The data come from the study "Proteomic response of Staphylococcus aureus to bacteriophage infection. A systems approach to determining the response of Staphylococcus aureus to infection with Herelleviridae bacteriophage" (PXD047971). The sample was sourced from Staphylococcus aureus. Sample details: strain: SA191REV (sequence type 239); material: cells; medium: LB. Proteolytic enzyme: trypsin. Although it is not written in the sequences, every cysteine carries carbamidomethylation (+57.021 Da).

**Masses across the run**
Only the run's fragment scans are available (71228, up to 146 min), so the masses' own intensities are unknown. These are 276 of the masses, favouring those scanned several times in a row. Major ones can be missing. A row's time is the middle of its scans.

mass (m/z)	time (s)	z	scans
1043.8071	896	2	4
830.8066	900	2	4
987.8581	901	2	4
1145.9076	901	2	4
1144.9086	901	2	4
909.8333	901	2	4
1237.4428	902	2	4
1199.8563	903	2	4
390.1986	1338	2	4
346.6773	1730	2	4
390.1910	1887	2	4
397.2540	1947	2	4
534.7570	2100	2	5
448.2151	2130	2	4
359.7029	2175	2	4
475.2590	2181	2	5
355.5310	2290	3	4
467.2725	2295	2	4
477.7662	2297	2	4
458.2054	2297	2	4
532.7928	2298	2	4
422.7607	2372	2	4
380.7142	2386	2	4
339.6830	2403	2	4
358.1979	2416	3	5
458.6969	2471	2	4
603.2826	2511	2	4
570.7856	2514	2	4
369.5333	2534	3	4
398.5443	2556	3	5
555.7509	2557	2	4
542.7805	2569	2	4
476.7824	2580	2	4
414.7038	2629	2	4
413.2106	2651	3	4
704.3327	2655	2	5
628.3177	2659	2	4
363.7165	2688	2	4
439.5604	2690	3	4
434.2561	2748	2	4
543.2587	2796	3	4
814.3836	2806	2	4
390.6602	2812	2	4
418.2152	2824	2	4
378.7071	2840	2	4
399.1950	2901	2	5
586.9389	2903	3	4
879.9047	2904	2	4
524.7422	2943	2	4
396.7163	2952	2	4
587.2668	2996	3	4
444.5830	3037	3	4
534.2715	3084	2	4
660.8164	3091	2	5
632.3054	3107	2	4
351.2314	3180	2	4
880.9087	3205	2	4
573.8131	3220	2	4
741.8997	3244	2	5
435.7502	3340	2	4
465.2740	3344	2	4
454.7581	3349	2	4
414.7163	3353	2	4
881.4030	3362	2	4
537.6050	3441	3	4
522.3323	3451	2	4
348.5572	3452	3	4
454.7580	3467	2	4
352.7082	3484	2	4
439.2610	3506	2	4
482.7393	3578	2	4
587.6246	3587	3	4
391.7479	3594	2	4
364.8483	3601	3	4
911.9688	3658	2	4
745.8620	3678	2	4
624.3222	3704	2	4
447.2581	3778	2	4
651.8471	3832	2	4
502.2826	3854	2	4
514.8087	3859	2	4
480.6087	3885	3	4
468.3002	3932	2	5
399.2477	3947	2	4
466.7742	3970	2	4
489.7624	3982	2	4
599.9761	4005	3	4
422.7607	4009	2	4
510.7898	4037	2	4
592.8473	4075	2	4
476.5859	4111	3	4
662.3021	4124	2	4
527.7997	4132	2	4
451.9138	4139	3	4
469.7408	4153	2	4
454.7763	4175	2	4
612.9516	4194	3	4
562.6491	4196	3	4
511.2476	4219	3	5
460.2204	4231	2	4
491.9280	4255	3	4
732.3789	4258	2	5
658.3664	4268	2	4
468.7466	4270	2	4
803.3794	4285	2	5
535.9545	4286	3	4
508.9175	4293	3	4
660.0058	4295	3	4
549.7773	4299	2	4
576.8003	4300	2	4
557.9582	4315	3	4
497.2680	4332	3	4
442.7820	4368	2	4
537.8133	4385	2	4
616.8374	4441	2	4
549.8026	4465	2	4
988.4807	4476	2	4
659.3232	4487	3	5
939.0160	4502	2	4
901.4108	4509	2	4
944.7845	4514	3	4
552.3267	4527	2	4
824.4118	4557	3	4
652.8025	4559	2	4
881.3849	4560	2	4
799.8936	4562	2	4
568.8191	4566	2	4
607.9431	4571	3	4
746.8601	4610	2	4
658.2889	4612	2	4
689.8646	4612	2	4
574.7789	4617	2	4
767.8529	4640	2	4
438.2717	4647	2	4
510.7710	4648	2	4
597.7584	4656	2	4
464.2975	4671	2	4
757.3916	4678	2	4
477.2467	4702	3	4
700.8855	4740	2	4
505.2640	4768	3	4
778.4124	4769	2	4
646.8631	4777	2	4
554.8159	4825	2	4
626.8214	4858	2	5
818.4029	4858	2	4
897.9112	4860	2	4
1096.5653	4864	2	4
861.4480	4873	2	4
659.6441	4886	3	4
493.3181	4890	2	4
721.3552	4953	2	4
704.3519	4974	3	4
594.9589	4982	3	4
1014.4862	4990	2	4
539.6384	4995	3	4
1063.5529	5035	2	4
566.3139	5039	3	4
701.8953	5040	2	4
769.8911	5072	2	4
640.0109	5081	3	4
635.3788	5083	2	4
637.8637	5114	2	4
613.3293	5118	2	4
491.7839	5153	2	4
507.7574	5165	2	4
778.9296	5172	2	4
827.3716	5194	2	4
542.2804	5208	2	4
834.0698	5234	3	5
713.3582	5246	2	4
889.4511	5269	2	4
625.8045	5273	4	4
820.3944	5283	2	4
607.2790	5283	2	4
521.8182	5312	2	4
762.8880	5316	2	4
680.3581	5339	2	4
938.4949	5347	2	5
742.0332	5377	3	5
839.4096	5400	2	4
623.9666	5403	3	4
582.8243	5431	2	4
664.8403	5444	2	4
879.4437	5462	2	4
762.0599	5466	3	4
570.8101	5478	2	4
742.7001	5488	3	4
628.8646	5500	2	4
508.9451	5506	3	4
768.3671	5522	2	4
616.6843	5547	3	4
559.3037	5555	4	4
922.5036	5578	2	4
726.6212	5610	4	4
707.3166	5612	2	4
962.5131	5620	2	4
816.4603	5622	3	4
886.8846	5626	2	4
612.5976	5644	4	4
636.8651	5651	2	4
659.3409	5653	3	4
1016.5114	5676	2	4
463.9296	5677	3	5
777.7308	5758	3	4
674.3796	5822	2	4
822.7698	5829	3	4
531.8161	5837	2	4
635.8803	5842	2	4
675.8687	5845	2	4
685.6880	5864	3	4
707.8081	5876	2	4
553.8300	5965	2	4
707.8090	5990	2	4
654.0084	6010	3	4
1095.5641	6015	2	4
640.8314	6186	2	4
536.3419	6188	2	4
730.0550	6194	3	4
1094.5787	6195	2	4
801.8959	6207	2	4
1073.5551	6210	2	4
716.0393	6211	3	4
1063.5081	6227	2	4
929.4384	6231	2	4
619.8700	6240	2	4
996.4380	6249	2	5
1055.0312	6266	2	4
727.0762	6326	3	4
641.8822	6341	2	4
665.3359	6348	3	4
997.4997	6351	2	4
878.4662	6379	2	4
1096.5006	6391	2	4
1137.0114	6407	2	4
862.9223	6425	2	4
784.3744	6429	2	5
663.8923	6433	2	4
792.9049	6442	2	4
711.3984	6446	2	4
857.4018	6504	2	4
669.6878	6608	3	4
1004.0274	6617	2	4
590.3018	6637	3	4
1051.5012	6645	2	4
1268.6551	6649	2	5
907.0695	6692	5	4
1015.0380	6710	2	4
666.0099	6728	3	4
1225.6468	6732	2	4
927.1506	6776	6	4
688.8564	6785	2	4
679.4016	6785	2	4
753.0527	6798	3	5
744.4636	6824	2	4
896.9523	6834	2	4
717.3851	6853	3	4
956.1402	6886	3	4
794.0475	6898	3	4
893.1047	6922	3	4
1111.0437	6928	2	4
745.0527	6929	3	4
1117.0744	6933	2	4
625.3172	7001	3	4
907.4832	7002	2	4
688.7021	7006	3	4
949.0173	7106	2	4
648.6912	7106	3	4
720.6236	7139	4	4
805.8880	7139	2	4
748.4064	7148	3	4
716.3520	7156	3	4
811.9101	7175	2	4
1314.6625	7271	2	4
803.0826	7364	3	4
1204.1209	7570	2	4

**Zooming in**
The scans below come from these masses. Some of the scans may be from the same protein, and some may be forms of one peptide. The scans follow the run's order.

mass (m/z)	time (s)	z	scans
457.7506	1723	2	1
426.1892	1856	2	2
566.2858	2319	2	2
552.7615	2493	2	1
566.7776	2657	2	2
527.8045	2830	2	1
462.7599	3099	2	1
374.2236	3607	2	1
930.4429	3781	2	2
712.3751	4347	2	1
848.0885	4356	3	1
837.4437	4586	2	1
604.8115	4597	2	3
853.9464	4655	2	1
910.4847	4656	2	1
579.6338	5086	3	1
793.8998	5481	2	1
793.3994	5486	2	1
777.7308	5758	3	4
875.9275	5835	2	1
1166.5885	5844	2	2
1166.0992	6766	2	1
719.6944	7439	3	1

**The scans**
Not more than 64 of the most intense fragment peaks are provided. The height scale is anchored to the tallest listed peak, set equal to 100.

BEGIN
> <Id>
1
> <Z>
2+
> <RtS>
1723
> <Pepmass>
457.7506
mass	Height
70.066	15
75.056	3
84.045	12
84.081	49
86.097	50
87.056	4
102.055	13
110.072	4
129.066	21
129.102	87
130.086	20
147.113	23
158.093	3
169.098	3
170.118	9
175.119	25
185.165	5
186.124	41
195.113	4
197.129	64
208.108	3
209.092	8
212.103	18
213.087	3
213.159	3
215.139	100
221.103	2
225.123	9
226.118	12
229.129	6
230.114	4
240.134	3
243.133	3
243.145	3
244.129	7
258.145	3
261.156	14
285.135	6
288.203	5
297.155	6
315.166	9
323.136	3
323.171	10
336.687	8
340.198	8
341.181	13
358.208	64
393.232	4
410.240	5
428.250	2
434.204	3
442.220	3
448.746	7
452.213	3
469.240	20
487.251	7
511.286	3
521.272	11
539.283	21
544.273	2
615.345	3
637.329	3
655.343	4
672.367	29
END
ID: EIGKEPNK
Match confidence: 0.99
Fragment assignments:
147.11	y1
261.16	y2
358.21	y3
487.25	y4
244.13	y4²⁺
615.35	y5
672.37	y6
336.69	y6²⁺
393.23	y7²⁺
243.13	b2
428.25	b4
129.10	y1-H2O
130.09	y1-NH3
243.15	y2-H2O
340.20	y3-H2O
341.18	y3-NH3
469.24	y4-H2O
655.34	y6-NH3
225.12	b2-H2O
410.24	b4-H2O
539.28	b5-H2O
102.06	a1
215.14	a2
448.75	prec-H2O²⁺
186.12	int GK
212.10	int PN
240.13	int KE-H2O
258.15	int KE
297.16	int GKE-H2O
315.17	int GKE
70.07	imm P
84.05	imm E-H2O
84.08	imm K-NH3
86.10	imm L/I
87.06	imm N

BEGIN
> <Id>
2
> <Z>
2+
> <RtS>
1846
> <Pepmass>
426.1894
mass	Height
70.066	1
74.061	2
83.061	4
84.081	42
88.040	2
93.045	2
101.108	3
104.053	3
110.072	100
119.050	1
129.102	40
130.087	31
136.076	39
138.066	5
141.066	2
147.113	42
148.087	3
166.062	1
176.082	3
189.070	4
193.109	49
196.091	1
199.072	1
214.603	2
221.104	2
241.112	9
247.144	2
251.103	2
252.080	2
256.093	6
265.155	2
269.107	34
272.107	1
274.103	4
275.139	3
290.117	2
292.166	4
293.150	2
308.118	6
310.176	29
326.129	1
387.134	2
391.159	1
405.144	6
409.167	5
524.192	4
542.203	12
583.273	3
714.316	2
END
ID: HMGTDYK
Match confidence: 0.99
Fragment assignments:
147.11	y1
310.18	y2
583.27	y5
714.32	y6
269.11	b2
326.13	b3
542.20	b5
129.10	y1-H2O
130.09	y1-NH3
292.17	y2-H2O
293.15	y2-NH3
308.12	b3-H2O
409.17	b4-H2O
524.19	b5-H2O
241.11	a2
189.07	int MG
256.09	int GTD-H2O
272.11	int MGT-H2O
274.10	int GTD
290.12	int MGT
405.14	int MGTD
74.06	imm T
84.08	imm K-NH3
88.04	imm D
101.11	imm K
104.05	imm M
110.07	imm H
136.08	imm Y

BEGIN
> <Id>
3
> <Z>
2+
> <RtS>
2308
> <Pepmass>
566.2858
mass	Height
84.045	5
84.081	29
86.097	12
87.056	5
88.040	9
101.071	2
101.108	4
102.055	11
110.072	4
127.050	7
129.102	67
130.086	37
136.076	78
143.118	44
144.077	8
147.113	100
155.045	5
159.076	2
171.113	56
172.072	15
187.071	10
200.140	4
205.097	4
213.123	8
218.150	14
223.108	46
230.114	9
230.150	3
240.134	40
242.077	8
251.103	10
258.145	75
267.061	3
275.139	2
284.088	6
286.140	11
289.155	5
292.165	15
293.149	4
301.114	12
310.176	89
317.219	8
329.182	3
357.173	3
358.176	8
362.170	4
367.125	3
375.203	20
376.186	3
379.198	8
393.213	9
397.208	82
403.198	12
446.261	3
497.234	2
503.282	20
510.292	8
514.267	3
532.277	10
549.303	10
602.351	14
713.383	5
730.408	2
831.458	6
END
ID: NGETQVGEVAK
Match confidence: 0.99
Fragment assignments:
147.11	y1
218.15	y2
317.22	y3
446.26	y4
503.28	y5
602.35	y6
730.41	y7
831.46	y8
172.07	b2
301.11	b3
129.10	y1-H2O
130.09	y1-NH3
200.14	y2-H2O
713.38	y7-NH3
155.05	b2-NH3
284.09	b3-NH3
87.06	a1
144.08	a2
286.14	int VGE
329.18	int TQV
84.05	imm E-H2O
84.08	imm K-NH3
101.07	imm Q
101.11	imm K
102.06	imm E

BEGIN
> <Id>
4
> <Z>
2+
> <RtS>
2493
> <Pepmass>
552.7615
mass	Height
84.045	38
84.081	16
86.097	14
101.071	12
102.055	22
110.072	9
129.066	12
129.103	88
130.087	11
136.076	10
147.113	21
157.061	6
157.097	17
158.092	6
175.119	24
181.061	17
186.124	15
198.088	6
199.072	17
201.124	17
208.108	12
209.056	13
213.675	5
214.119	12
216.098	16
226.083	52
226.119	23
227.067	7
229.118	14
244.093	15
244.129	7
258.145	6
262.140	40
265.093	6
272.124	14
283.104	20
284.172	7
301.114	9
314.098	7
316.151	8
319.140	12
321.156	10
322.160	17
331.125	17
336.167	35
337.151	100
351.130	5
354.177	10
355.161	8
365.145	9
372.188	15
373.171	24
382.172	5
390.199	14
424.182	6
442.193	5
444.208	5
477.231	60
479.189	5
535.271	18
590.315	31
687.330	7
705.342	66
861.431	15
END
ID: ENGVDLSQDK
Match confidence: 0.99
Fragment assignments:
147.11	y1
262.14	y2
390.20	y3
477.23	y4
590.32	y5
705.34	y6
861.43	y8
244.09	b2
301.11	b3
129.10	y1-H2O
130.09	y1-NH3
244.13	y2-H2O
372.19	y3-H2O
373.17	y3-NH3
687.33	y6-H2O
226.08	b2-H2O
227.07	b2-NH3
283.10	b3-H2O
382.17	b4-H2O
102.06	a1
216.10	a2
157.10	int GV
201.12	int LS
229.12	int DL
272.12	int GVD
316.15	int DLS
331.13	int SQD
444.21	int DLSQ
84.05	imm E-H2O
84.08	imm K-NH3
86.10	imm L/I
101.07	imm Q

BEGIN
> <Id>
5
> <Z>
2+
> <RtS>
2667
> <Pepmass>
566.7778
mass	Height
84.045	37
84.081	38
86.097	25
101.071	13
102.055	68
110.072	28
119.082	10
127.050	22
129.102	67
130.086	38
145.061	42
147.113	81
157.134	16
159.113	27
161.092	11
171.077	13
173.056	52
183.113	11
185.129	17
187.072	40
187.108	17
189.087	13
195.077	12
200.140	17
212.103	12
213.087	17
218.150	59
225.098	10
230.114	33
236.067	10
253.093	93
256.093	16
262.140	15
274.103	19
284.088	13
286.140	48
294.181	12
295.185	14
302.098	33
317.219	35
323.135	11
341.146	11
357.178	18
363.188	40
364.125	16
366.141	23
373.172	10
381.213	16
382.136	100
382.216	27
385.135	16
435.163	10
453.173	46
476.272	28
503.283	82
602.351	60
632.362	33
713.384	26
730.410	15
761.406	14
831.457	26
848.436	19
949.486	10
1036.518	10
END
Relative to scan 3, this peptide measures about 0.98 Da heavier. Shared peaks include scan 3's y1, y2, y3, y5, y6, y7 and y8. Shifted by that mass: that scan's b2 to 173.06, b3 to 302.10.
ID: N(deam)GETQVGEVAK
Match confidence: 0.99
Fragment assignments:
147.11	y1
218.15	y2
317.22	y3
503.28	y5
602.35	y6
730.41	y7
831.46	y8
173.06	b2
302.10	b3
129.10	y1-H2O
130.09	y1-NH3
200.14	y2-H2O
713.38	y7-NH3
284.09	b3-H2O
385.14	b4-H2O
145.06	a2
274.10	a3
286.14	int VGE
357.18	int GEVA
84.05	imm E-H2O
84.08	imm K-NH3
101.07	imm Q
102.06	imm E

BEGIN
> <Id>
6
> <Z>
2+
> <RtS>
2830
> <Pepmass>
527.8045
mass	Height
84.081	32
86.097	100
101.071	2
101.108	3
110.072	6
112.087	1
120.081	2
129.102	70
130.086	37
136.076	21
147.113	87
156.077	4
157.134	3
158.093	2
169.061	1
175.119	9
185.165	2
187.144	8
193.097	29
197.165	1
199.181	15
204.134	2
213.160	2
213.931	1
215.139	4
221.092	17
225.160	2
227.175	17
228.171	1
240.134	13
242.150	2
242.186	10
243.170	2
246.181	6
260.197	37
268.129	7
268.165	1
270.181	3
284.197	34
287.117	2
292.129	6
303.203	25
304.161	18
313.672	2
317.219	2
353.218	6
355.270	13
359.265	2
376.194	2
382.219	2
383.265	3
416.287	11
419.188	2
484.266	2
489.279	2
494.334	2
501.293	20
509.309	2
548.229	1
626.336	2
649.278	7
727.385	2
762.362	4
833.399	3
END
ID: TLITHLSNR
Match confidence: 0.70
Alternatives: another sequence or form (0.30)
Fragment assignments:
175.12	y1
376.19	y3
489.28	y4
626.34	y5
313.67	y5²⁺
727.39	y6
215.14	b2
158.09	y1-NH3
187.14	a2
86.10	imm L/I
110.07	imm H
112.09	imm R-NH3

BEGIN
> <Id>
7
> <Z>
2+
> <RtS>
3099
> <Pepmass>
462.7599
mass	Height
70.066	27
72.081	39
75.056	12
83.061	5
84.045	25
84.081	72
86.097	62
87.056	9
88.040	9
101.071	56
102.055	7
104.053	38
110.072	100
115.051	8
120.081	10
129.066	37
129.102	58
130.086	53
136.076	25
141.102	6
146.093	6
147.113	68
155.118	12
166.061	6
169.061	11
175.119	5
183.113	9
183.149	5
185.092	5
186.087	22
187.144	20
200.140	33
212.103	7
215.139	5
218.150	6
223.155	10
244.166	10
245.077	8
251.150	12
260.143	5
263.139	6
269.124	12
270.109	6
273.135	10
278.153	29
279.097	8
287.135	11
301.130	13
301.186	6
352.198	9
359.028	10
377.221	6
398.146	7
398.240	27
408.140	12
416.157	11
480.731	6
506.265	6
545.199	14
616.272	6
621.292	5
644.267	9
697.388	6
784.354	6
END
ID: NIGLEPGPK
Match confidence: 0.98
Fragment assignments:
147.11	y1
244.17	y2
301.19	y3
697.39	y7
398.24	b4
129.10	y1-H2O
130.09	y1-NH3
87.06	a1
200.14	a2
70.07	imm P
84.05	imm E-H2O
84.08	imm K-NH3
86.10	imm L/I
102.06	imm E

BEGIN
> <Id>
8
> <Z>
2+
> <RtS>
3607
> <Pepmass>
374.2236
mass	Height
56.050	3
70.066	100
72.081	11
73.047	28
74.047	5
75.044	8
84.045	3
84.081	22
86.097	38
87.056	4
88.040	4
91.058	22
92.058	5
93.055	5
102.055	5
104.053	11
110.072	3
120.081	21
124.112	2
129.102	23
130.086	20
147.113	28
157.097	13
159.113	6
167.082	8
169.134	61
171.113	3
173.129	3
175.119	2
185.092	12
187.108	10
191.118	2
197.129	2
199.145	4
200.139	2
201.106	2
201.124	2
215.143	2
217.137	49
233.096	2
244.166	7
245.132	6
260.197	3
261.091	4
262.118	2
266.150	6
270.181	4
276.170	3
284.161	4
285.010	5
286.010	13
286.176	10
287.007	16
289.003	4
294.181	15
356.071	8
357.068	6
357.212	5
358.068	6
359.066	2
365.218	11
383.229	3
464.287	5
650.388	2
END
ID: PSVVAFK
Match confidence: 0.99
Fragment assignments:
147.11	y1
294.18	y2
365.22	y3
464.29	y4
650.39	y6
185.09	b2
284.16	b3
383.23	b4
129.10	y1-H2O
130.09	y1-NH3
276.17	y2-H2O
167.08	b2-H2O
266.15	b3-H2O
157.10	a2
270.18	int VVA
286.18	int SVV
357.21	int SVVA
70.07	imm P
72.08	imm V
84.08	imm K-NH3
120.08	imm F

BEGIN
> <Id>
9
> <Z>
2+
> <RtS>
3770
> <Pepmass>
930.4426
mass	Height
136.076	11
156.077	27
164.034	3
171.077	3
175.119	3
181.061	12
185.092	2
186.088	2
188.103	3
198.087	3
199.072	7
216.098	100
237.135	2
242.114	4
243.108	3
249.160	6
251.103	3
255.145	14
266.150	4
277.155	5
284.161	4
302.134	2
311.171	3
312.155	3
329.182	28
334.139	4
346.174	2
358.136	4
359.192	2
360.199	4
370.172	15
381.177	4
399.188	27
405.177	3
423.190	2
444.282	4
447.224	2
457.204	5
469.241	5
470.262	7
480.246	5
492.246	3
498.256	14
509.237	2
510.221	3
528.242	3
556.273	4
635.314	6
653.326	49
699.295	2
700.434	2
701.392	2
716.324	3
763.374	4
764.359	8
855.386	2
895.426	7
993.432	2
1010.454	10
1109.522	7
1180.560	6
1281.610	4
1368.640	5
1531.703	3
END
ID: SQIYSTAVDNQPSVDVH
Match confidence: 0.99
Fragment assignments:
156.08	y1
255.15	y2
370.17	y3
469.24	y4
556.27	y5
653.33	y6
895.43	y8
1010.45	y9
1109.52	y10
1180.56	y11
1281.61	y12
1368.64	y13
1531.70	y14
216.10	b2
329.18	b3
492.25	b4
237.14	y2-H2O
635.31	y6-H2O
763.37	y7-H2O
764.36	y7-NH3
993.43	y9-NH3
198.09	b2-H2O
199.07	b2-NH3
311.17	b3-H2O
312.16	b3-NH3
188.10	a2
185.09	int PS
243.11	int NQ
249.16	int IY-CO
251.10	int YS
266.15	int PSV-H2O
277.16	int IY
284.16	int PSV
302.13	int SVD
358.14	int DNQ
359.19	int STAV
399.19	int PSVD
423.19	int YSTA
457.20	int VDNQ
498.26	int PSVDV
136.08	imm Y

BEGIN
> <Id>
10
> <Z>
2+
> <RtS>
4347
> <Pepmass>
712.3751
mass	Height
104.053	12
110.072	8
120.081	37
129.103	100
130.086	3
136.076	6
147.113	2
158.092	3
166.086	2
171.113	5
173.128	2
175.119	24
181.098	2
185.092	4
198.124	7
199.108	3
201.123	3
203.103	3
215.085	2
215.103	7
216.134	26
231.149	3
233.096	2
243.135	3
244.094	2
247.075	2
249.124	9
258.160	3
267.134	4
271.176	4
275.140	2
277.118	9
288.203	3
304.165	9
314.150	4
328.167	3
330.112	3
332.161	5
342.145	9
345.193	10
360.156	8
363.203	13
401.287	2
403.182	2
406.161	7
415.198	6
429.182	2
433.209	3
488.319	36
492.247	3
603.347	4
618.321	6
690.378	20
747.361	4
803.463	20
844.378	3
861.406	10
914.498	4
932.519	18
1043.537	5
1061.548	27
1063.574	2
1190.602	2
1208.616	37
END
ID: SKFEELSDSLIR
Match confidence: 0.99
Fragment assignments:
175.12	y1
288.20	y2
401.29	y3
488.32	y4
603.35	y5
690.38	y6
803.46	y7
1061.55	y9
1208.62	y10
216.13	b2
363.20	b3
492.25	b4
158.09	y1-NH3
271.18	y2-NH3
914.50	y8-H2O
1043.54	y9-H2O
1190.60	y10-H2O
198.12	b2-H2O
199.11	b2-NH3
345.19	b3-H2O
173.13	int LS-CO
201.12	int LS
243.14	int EL
249.12	int FE-CO
277.12	int FE
403.18	int LSDS
406.16	int FEE
120.08	imm F

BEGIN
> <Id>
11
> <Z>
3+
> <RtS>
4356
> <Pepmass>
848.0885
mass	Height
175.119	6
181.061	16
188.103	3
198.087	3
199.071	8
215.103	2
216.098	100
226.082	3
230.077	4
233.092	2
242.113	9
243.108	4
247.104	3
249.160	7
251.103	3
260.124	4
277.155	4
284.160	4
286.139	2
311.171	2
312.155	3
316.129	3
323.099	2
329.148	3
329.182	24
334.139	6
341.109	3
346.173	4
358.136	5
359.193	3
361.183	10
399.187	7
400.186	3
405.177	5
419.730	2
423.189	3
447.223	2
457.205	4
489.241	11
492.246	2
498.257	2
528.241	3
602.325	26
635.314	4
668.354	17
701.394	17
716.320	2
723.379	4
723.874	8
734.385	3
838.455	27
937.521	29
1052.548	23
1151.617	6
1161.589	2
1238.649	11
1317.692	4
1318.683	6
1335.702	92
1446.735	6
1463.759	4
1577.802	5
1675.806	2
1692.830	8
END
Relative to scan 9, this peptide measures about 682.37 Da heavier. The peaks in common include scan 9's b2, b3 and b4. Moved by the same mass: that scan's y1 to 838.46 (y7 here), y2 to 937.52 (y8 here), y3 to 1052.55 (y9 here), y4 to 1151.62 (y10 here), y5 to 1238.65 (y11 here).
ID: SQIYSTAVDNQPSVDVHVLQGER
Match confidence: 0.99
Fragment assignments:
175.12	y1
361.18	y3
489.24	y4
602.33	y5
701.39	y6
838.46	y7
419.73	y7²⁺
937.52	y8
1052.55	y9
1151.62	y10
1238.65	y11
1335.70	y12
668.35	y12²⁺
1463.76	y13
1577.80	y14
1692.83	y15
216.10	b2
329.18	b3
492.25	b4
1317.69	y12-H2O
1318.68	y12-NH3
1446.74	y13-NH3
723.38	y13-H2O²⁺
723.87	y13-NH3²⁺
1675.81	y15-NH3
198.09	b2-H2O
199.07	b2-NH3
311.17	b3-H2O
312.16	b3-NH3
188.10	a2
215.10	int VD
230.08	int DN
233.09	int YS-H2O
242.11	int STA-H2O
243.11	int NQ
249.16	int IY-CO
251.10	int YS
260.12	int STA
277.16	int IY
284.16	int PSV
286.14	int AVD
329.15	int VDN
358.14	int DNQ
359.19	int STAV
399.19	int PSVD
400.19	int AVDN
423.19	int YSTA
457.21	int VDNQ
498.26	int PSVDV
635.31	int PSVDVH

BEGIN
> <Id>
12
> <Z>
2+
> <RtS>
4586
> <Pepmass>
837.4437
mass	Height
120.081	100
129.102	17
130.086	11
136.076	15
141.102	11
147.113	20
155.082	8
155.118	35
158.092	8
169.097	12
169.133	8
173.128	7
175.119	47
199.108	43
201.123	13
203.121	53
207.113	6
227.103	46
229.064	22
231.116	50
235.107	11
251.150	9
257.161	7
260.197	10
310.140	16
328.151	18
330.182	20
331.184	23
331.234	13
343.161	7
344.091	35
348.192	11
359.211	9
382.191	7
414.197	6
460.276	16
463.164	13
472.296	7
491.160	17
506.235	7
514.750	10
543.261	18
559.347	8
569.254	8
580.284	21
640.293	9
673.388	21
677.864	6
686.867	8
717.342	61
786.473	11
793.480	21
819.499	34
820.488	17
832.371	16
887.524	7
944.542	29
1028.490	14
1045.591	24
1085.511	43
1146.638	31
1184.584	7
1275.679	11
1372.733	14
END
ID: VMAPETTGTINVEALK
Match confidence: 0.99
Fragment assignments:
147.11	y1
260.20	y2
331.23	y3
460.28	y4
559.35	y5
673.39	y6
786.47	y7
887.52	y8
944.54	y9
1045.59	y10
1146.64	y11
1275.68	y12
1372.73	y13
686.87	y13²⁺
231.12	b2
129.10	y1-H2O
130.09	y1-NH3
677.86	y13-H2O²⁺
203.12	a2
310.14	int PET-H2O
328.15	int PET
343.16	int NVE
414.20	int NVEA

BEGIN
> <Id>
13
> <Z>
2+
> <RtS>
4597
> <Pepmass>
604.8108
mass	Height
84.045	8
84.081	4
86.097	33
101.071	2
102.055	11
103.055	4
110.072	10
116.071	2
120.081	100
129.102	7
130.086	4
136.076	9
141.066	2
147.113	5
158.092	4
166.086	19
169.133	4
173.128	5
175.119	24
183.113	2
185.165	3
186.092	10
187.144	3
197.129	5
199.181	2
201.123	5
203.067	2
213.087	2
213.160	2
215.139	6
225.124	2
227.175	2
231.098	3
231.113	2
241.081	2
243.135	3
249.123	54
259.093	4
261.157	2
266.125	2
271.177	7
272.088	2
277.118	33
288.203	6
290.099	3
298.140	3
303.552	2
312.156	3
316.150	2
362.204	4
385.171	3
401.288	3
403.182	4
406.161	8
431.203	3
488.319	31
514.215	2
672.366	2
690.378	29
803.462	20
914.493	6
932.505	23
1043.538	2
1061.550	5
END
Compared with scan 10, the neutral mass is about 215.13 Da lighter. The peaks in common include scan 10's y1, y2, y3, y4, y6, y7 and y9. Shifted by that mass: scan 10's b4 to 277.12 (b2 here).
ID: FEELSDSLIR
Match confidence: 0.99
Fragment assignments:
175.12	y1
288.20	y2
401.29	y3
488.32	y4
690.38	y6
803.46	y7
932.51	y8
1061.55	y9
277.12	b2
406.16	b3
158.09	y1-NH3
271.18	y2-NH3
672.37	y6-H2O
914.49	y8-H2O
1043.54	y9-H2O
249.12	a2
173.13	int LS-CO
183.11	int LS-H2O
199.18	int LI-CO
201.12	int LS
203.07	int SD
215.14	int EL-CO
225.12	int EL-H2O
227.18	int LI
231.10	int EE-CO
241.08	int EE-H2O
243.14	int EL
259.09	int EE
272.09	int SDS-H2O
290.10	int SDS
298.14	int LSD-H2O
316.15	int LSD
403.18	int LSDS
84.05	imm E-H2O
86.10	imm L/I
102.06	imm E
120.08	imm F

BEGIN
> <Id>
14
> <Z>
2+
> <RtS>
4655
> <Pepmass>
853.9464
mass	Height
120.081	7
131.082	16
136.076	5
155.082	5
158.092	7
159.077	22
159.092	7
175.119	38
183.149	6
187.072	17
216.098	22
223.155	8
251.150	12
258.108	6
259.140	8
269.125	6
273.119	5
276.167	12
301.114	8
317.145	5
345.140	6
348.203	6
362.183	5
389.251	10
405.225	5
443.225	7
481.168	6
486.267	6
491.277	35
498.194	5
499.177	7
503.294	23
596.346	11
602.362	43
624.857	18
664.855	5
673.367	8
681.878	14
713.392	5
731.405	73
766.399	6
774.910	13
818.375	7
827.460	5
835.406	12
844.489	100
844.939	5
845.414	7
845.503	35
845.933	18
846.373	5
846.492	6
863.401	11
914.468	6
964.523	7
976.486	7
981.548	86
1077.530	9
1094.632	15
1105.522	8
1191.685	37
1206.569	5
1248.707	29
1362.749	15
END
ID: SAGENGPLHLEVNLTR
Match confidence: 0.99
Fragment assignments:
175.12	y1
276.17	y2
389.25	y3
503.29	y4
602.36	y5
731.41	y6
844.49	y7
981.55	y8
491.28	y8²⁺
1094.63	y9
1191.69	y10
596.35	y10²⁺
1248.71	y11
624.86	y11²⁺
1362.75	y12
681.88	y12²⁺
774.91	y14²⁺
159.08	b2
216.10	b3
345.14	b4
863.40	b9
976.49	b10
1105.52	b11
158.09	y1-NH3
259.14	y2-NH3
486.27	y4-NH3
713.39	y6-H2O
827.46	y7-NH3
964.52	y8-NH3
673.37	y12-NH3²⁺
766.40	y14-NH3²⁺
498.19	b6-H2O
499.18	b6-NH3
846.37	b9-NH3
131.08	a2
317.15	a4
835.41	a9
1077.53	a11
844.94	prec-H2O²⁺
155.08	int GP
187.07	int GE
223.16	int LH-CO
251.15	int LH
258.11	int AGE
269.13	int NGP
301.11	int GEN
348.20	int PLH
405.23	int GPLH

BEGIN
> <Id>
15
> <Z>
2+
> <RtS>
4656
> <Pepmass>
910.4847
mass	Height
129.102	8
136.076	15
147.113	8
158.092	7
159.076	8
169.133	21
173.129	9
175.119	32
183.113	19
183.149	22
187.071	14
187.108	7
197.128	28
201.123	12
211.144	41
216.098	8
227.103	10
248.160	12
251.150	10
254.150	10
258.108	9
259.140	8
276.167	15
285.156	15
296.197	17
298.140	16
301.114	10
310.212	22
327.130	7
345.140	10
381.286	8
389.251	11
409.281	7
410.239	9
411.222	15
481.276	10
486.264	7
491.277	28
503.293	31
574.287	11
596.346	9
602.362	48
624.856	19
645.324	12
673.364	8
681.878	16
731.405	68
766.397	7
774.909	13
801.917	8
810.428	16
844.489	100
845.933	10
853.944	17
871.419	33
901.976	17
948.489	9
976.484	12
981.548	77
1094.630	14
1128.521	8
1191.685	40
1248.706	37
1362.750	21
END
Compared with scan 14, this peptide measures about 113.08 Da heavier. Shared peaks include that scan's y9, y10, y10²⁺, y11, y11²⁺, y12, y12²⁺ and y14²⁺. Shifted by that mass: scan 14's b9 to 976.48 (b10 here).
ID: ISAGENGPLHLEVNLTR
Match confidence: 0.99
Fragment assignments:
175.12	y1
276.17	y2
389.25	y3
503.29	y4
602.36	y5
731.41	y6
844.49	y7
981.55	y8
491.28	y8²⁺
1094.63	y9
1191.69	y10
596.35	y10²⁺
1248.71	y11
624.86	y11²⁺
1362.75	y12
681.88	y12²⁺
774.91	y14²⁺
810.43	y15²⁺
853.94	y16²⁺
201.12	b2
976.48	b10
158.09	y1-NH3
259.14	y2-NH3
486.26	y4-NH3
673.36	y12-NH3²⁺
766.40	y14-NH3²⁺
801.92	y15-NH3²⁺
183.11	b2-H2O
254.15	b3-H2O
173.13	a2
948.49	a10
901.98	prec-NH3²⁺
159.08	int SA
183.15	int PL-CO
187.07	int GE
211.14	int PL
216.10	int SAG
251.15	int LH
258.11	int AGE
301.11	int GEN
345.14	int SAGE

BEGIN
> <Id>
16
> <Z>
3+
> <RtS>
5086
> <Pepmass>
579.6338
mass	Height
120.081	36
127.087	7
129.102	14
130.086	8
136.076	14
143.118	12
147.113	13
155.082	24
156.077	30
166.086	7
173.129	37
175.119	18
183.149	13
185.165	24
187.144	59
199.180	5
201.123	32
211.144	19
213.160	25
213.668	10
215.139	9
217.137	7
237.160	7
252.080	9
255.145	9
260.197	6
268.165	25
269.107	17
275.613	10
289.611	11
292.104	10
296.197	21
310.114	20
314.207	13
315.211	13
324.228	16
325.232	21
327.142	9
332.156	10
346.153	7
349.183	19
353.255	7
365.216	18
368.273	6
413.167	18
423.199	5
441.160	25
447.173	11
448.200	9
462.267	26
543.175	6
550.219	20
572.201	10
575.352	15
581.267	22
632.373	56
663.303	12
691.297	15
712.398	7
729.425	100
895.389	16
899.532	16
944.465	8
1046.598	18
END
ID: MHGDHIFGLPGLLSSR
Match confidence: 0.99
Fragment assignments:
175.12	y1
349.18	y3
462.27	y4
575.35	y5
632.37	y6
729.43	y7
365.22	y7²⁺
899.53	y9
1046.60	y10
269.11	b2
441.16	b4
289.61	b5²⁺
691.30	b6
346.15	b6²⁺
895.39	b8
448.20	b8²⁺
332.16	y3-NH3
712.40	y7-NH3
663.30	a6
268.17	int GLP
296.20	int LLS-H2O
310.11	int HGD
314.21	int LLS
423.20	int GDHI
447.17	int HGDH
120.08	imm F

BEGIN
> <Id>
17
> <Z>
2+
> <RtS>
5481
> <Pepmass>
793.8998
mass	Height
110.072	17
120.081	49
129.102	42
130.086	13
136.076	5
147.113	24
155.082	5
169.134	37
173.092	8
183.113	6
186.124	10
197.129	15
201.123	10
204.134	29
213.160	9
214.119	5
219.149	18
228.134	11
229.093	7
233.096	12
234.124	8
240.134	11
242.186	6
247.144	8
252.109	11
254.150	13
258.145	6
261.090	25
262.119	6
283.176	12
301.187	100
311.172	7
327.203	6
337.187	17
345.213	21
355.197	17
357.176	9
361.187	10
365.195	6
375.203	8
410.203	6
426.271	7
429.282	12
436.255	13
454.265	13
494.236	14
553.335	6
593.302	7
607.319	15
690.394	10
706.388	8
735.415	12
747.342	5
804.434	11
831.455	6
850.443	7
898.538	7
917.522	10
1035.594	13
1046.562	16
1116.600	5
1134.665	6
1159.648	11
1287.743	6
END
ID: MEVTFFGTSAGLPTK with an M+1 precursor
Match confidence: 0.65
Alternatives: another sequence or form (0.35)
Fragment assignments:
147.11	y1
345.21	y3
831.46	y9
261.09	b2
129.10	y1-H2O
130.09	y1-NH3
327.20	y3-H2O
233.10	a2
120.08	imm F

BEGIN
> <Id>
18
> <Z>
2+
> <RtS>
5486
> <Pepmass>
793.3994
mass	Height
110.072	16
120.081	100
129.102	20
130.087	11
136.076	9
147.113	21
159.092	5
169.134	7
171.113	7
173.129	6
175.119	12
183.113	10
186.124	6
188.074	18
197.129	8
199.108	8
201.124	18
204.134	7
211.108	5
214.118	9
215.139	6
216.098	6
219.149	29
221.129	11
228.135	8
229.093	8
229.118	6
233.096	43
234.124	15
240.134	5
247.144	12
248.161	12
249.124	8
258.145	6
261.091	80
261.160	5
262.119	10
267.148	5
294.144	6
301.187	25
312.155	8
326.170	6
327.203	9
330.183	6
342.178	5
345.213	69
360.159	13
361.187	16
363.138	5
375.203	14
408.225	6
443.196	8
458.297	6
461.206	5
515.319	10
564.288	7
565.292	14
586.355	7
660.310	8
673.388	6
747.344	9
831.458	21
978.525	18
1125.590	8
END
ID: MEVTFFGTSAGLPTK
Match confidence: 0.99
Fragment assignments:
147.11	y1
248.16	y2
345.21	y3
458.30	y4
515.32	y5
586.36	y6
673.39	y7
831.46	y9
978.53	y10
1125.59	y11
261.09	b2
360.16	b3
461.21	b4
129.10	y1-H2O
130.09	y1-NH3
327.20	y3-H2O
443.20	b4-H2O
233.10	a2
171.11	int GL
173.13	int VT-CO
183.11	int VT-H2O
199.11	int PT
201.12	int VT
211.11	int EV-H2O
216.10	int SAG
221.13	int TF-CO
229.12	int EV
249.12	int TF
120.08	imm F

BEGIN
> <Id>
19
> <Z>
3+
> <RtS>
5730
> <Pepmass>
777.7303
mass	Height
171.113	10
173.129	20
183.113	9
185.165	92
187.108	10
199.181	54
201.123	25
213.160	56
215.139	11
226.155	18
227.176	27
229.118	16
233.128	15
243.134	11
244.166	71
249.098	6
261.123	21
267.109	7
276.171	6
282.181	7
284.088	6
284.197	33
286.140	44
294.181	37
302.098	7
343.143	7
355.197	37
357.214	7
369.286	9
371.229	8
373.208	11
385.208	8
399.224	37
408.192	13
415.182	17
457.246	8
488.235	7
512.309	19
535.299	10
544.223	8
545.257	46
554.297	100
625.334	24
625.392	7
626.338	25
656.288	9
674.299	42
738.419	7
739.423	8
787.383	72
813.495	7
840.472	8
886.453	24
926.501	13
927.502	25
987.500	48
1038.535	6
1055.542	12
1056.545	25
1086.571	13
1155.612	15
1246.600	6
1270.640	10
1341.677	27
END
ID: IIGIDLGTTNSCVTVLEGDEPK
Match confidence: 0.99
Fragment assignments:
244.17	y2
373.21	y3
187.11	y3²⁺
488.24	y4
545.26	y5
674.30	y6
787.38	y7
886.45	y8
987.50	y9
1086.57	y10
1246.60	y11
227.18	b2
284.20	b3
512.31	b5
625.39	b6
226.16	y2-H2O
355.20	y3-H2O
656.29	y6-H2O
199.18	a2
284.09	int EGD-H2O
286.14	int GID
302.10	int EGD
415.18	int LEGD
Likely also present: IVADVESTLAPYFK, charge 2, m/z 776.92; its peaks: b2 213.16, y2 294.18, b4 399.22, y3 457.25, y4 554.30, y5 625.33, y6 738.42, y8 926.50, y9 1055.54

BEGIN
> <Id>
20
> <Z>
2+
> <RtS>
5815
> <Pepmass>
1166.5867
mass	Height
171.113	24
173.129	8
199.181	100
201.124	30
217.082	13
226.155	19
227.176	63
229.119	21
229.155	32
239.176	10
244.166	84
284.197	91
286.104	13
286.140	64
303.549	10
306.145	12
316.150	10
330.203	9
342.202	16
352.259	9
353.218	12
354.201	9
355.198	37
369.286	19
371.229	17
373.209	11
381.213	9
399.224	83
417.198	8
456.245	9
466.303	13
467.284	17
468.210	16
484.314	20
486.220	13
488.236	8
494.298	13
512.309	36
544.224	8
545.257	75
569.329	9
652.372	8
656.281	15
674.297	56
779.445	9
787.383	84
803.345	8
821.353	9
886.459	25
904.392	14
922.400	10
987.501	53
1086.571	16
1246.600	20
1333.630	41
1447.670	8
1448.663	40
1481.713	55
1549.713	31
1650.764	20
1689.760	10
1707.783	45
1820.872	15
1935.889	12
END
Against scan 19, the neutral mass is about 0.99 Da heavier. Shared peaks include that scan's y2, y3, y4, y5, y6, y7, y8 and y9.
ID: IIGIDLGTTN(deam)SCVTVLEGDEPK
Match confidence: 0.99
Fragment assignments:
244.17	y2
373.21	y3
488.24	y4
545.26	y5
674.30	y6
787.38	y7
886.46	y8
987.50	y9
1333.63	y12
1448.66	y13
1549.71	y14
1650.76	y15
1707.78	y16
1820.87	y17
1935.89	y18
227.18	b2
284.20	b3
512.31	b5
1086.57	b11
1246.60	b12
226.16	y2-H2O
355.20	y3-H2O
1689.76	y16-H2O
494.30	b5-H2O
199.18	a2
484.31	a5
171.11	int IG
173.13	int VT-CO
201.12	int VT
217.08	int TN(deam)
229.12	int ID
286.14	int GID
342.20	int IDL
399.22	int IGID

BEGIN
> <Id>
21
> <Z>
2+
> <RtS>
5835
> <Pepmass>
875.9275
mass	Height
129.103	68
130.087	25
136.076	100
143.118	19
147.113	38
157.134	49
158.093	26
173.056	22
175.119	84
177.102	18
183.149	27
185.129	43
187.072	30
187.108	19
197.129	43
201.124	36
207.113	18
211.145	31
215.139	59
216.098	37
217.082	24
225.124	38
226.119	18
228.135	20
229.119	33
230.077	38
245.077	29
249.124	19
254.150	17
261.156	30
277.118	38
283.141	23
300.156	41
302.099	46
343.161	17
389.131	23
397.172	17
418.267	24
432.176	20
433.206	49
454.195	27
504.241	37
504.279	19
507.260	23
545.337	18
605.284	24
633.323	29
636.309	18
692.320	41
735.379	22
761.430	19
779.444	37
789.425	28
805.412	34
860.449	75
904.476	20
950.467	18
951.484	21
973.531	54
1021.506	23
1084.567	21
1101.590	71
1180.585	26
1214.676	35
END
ID: ELGDGVFEVLSTAGDNK
Match confidence: 0.99
Fragment assignments:
147.11	y1
261.16	y2
433.21	y4
504.24	y5
605.28	y6
692.32	y7
805.41	y8
904.48	y9
1180.59	y11
300.16	b3
129.10	y1-H2O
130.09	y1-NH3
225.12	b2-H2O
397.17	b4-H2O
454.20	b5-H2O
215.14	a2
230.08	int GDG
343.16	int LGDG

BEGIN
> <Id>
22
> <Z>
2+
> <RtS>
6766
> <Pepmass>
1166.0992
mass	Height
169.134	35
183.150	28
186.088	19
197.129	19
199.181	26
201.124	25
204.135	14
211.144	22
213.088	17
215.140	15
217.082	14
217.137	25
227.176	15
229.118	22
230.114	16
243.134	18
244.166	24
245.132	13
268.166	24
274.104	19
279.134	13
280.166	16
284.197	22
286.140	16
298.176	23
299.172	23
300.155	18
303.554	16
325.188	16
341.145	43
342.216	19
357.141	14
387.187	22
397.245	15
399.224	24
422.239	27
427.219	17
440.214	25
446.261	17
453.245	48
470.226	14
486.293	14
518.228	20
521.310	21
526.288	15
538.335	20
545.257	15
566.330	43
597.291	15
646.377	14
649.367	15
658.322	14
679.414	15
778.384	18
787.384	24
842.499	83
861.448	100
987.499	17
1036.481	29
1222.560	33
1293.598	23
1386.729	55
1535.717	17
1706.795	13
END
Same neutral mass as scan 19, at another charge, but 17 min later. Recurring here: scan 19's b2, b3, y2, y5, y7 and y9.
ID: IIGIDLGTTNSCVTVLEGDEPK
Match confidence: 0.90
Fragment assignments:
244.17	y2
545.26	y5
787.38	y7
987.50	y9
1706.80	y16
227.18	b2
284.20	b3
470.23	y4-H2O
199.18	a2

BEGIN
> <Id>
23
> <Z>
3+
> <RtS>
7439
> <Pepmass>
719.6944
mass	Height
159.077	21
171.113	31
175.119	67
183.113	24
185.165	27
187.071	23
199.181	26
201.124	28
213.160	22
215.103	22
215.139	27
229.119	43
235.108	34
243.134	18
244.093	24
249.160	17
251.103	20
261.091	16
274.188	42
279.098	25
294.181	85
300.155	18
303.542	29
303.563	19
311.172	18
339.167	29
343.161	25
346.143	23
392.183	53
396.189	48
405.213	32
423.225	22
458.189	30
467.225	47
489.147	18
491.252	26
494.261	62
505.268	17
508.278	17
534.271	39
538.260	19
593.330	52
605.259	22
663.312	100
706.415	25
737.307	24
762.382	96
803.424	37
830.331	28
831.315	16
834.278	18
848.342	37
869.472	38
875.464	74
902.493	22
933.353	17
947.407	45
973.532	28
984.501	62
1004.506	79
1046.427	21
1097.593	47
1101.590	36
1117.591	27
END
ID: LGGDDFDQVIIDYLVAEFK
Match confidence: 0.99
Fragment assignments:
294.18	y2
423.23	y3
494.26	y4
593.33	y5
706.42	y6
869.47	y7
984.50	y8
1097.59	y9
171.11	b2
343.16	b4
458.19	b5
605.26	b6
848.34	b8
947.41	b9
405.21	y3-H2O
830.33	b8-H2O
831.32	b8-NH3
300.16	int VAE
392.18	int IDY
491.25	int DYLV
505.27	int IIDY

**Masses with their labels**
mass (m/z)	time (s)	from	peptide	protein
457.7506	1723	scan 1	EIGKEPNK	dnaK
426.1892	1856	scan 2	HMGTDYK	dnaK
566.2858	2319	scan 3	NGETQVGEVAK	dnaK
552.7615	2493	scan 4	ENGVDLSQDK	dnaK
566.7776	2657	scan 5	N(deam)GETQVGEVAK	dnaK
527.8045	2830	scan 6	TLITHLSNR (uncertain)	rnz, if the peptide is right
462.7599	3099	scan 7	NIGLEPGPK	rnz
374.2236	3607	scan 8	PSVVAFK	dnaK
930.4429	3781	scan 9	SQIYSTAVDNQPSVDVH	dnaK
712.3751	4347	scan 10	SKFEELSDSLIR	dnaK
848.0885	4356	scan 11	SQIYSTAVDNQPSVDVHVLQGER	dnaK
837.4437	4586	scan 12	VMAPETTGTINVEALK	rnz
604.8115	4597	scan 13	FEELSDSLIR	dnaK
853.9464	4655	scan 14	SAGENGPLHLEVNLTR	dnaK
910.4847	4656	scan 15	ISAGENGPLHLEVNLTR	dnaK
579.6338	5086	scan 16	MHGDHIFGLPGLLSSR	rnz
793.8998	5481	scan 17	MEVTFFGTSAGLPTK with an M+1 precursor (uncertain)	rnz, if the peptide is right
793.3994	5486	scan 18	MEVTFFGTSAGLPTK	rnz
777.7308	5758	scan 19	IIGIDLGTTNSCVTVLEGDEPK	dnaK
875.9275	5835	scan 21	ELGDGVFEVLSTAGDNK	dnaK
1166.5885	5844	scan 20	IIGIDLGTTN(deam)SCVTVLEGDEPK	dnaK
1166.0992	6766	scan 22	IIGIDLGTTNSCVTVLEGDEPK	dnaK
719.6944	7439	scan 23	LGGDDFDQVIIDYLVAEFK	dnaK

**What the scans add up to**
- Scans 1, 2, 3, 4, 5, 8, 9, 10, 11, 13, 14, 15, 19, 20, 21, 22 and 23: 14 peptides of Chaperone protein DnaK (dnaK, P45554). These scans cover residues 4-25, 37-54, 70-76, 180-215, 217-226, 256-284, 326-333 and 393-415 of its 610 residues.
- Scans 7, 12, 16 and 18: 4 peptides of Ribonuclease Z (rnz, P60196). These scans cover residues 1-15, 64-79 and 150-174 of its 306 residues. Scans 6 and 17 may belong here too.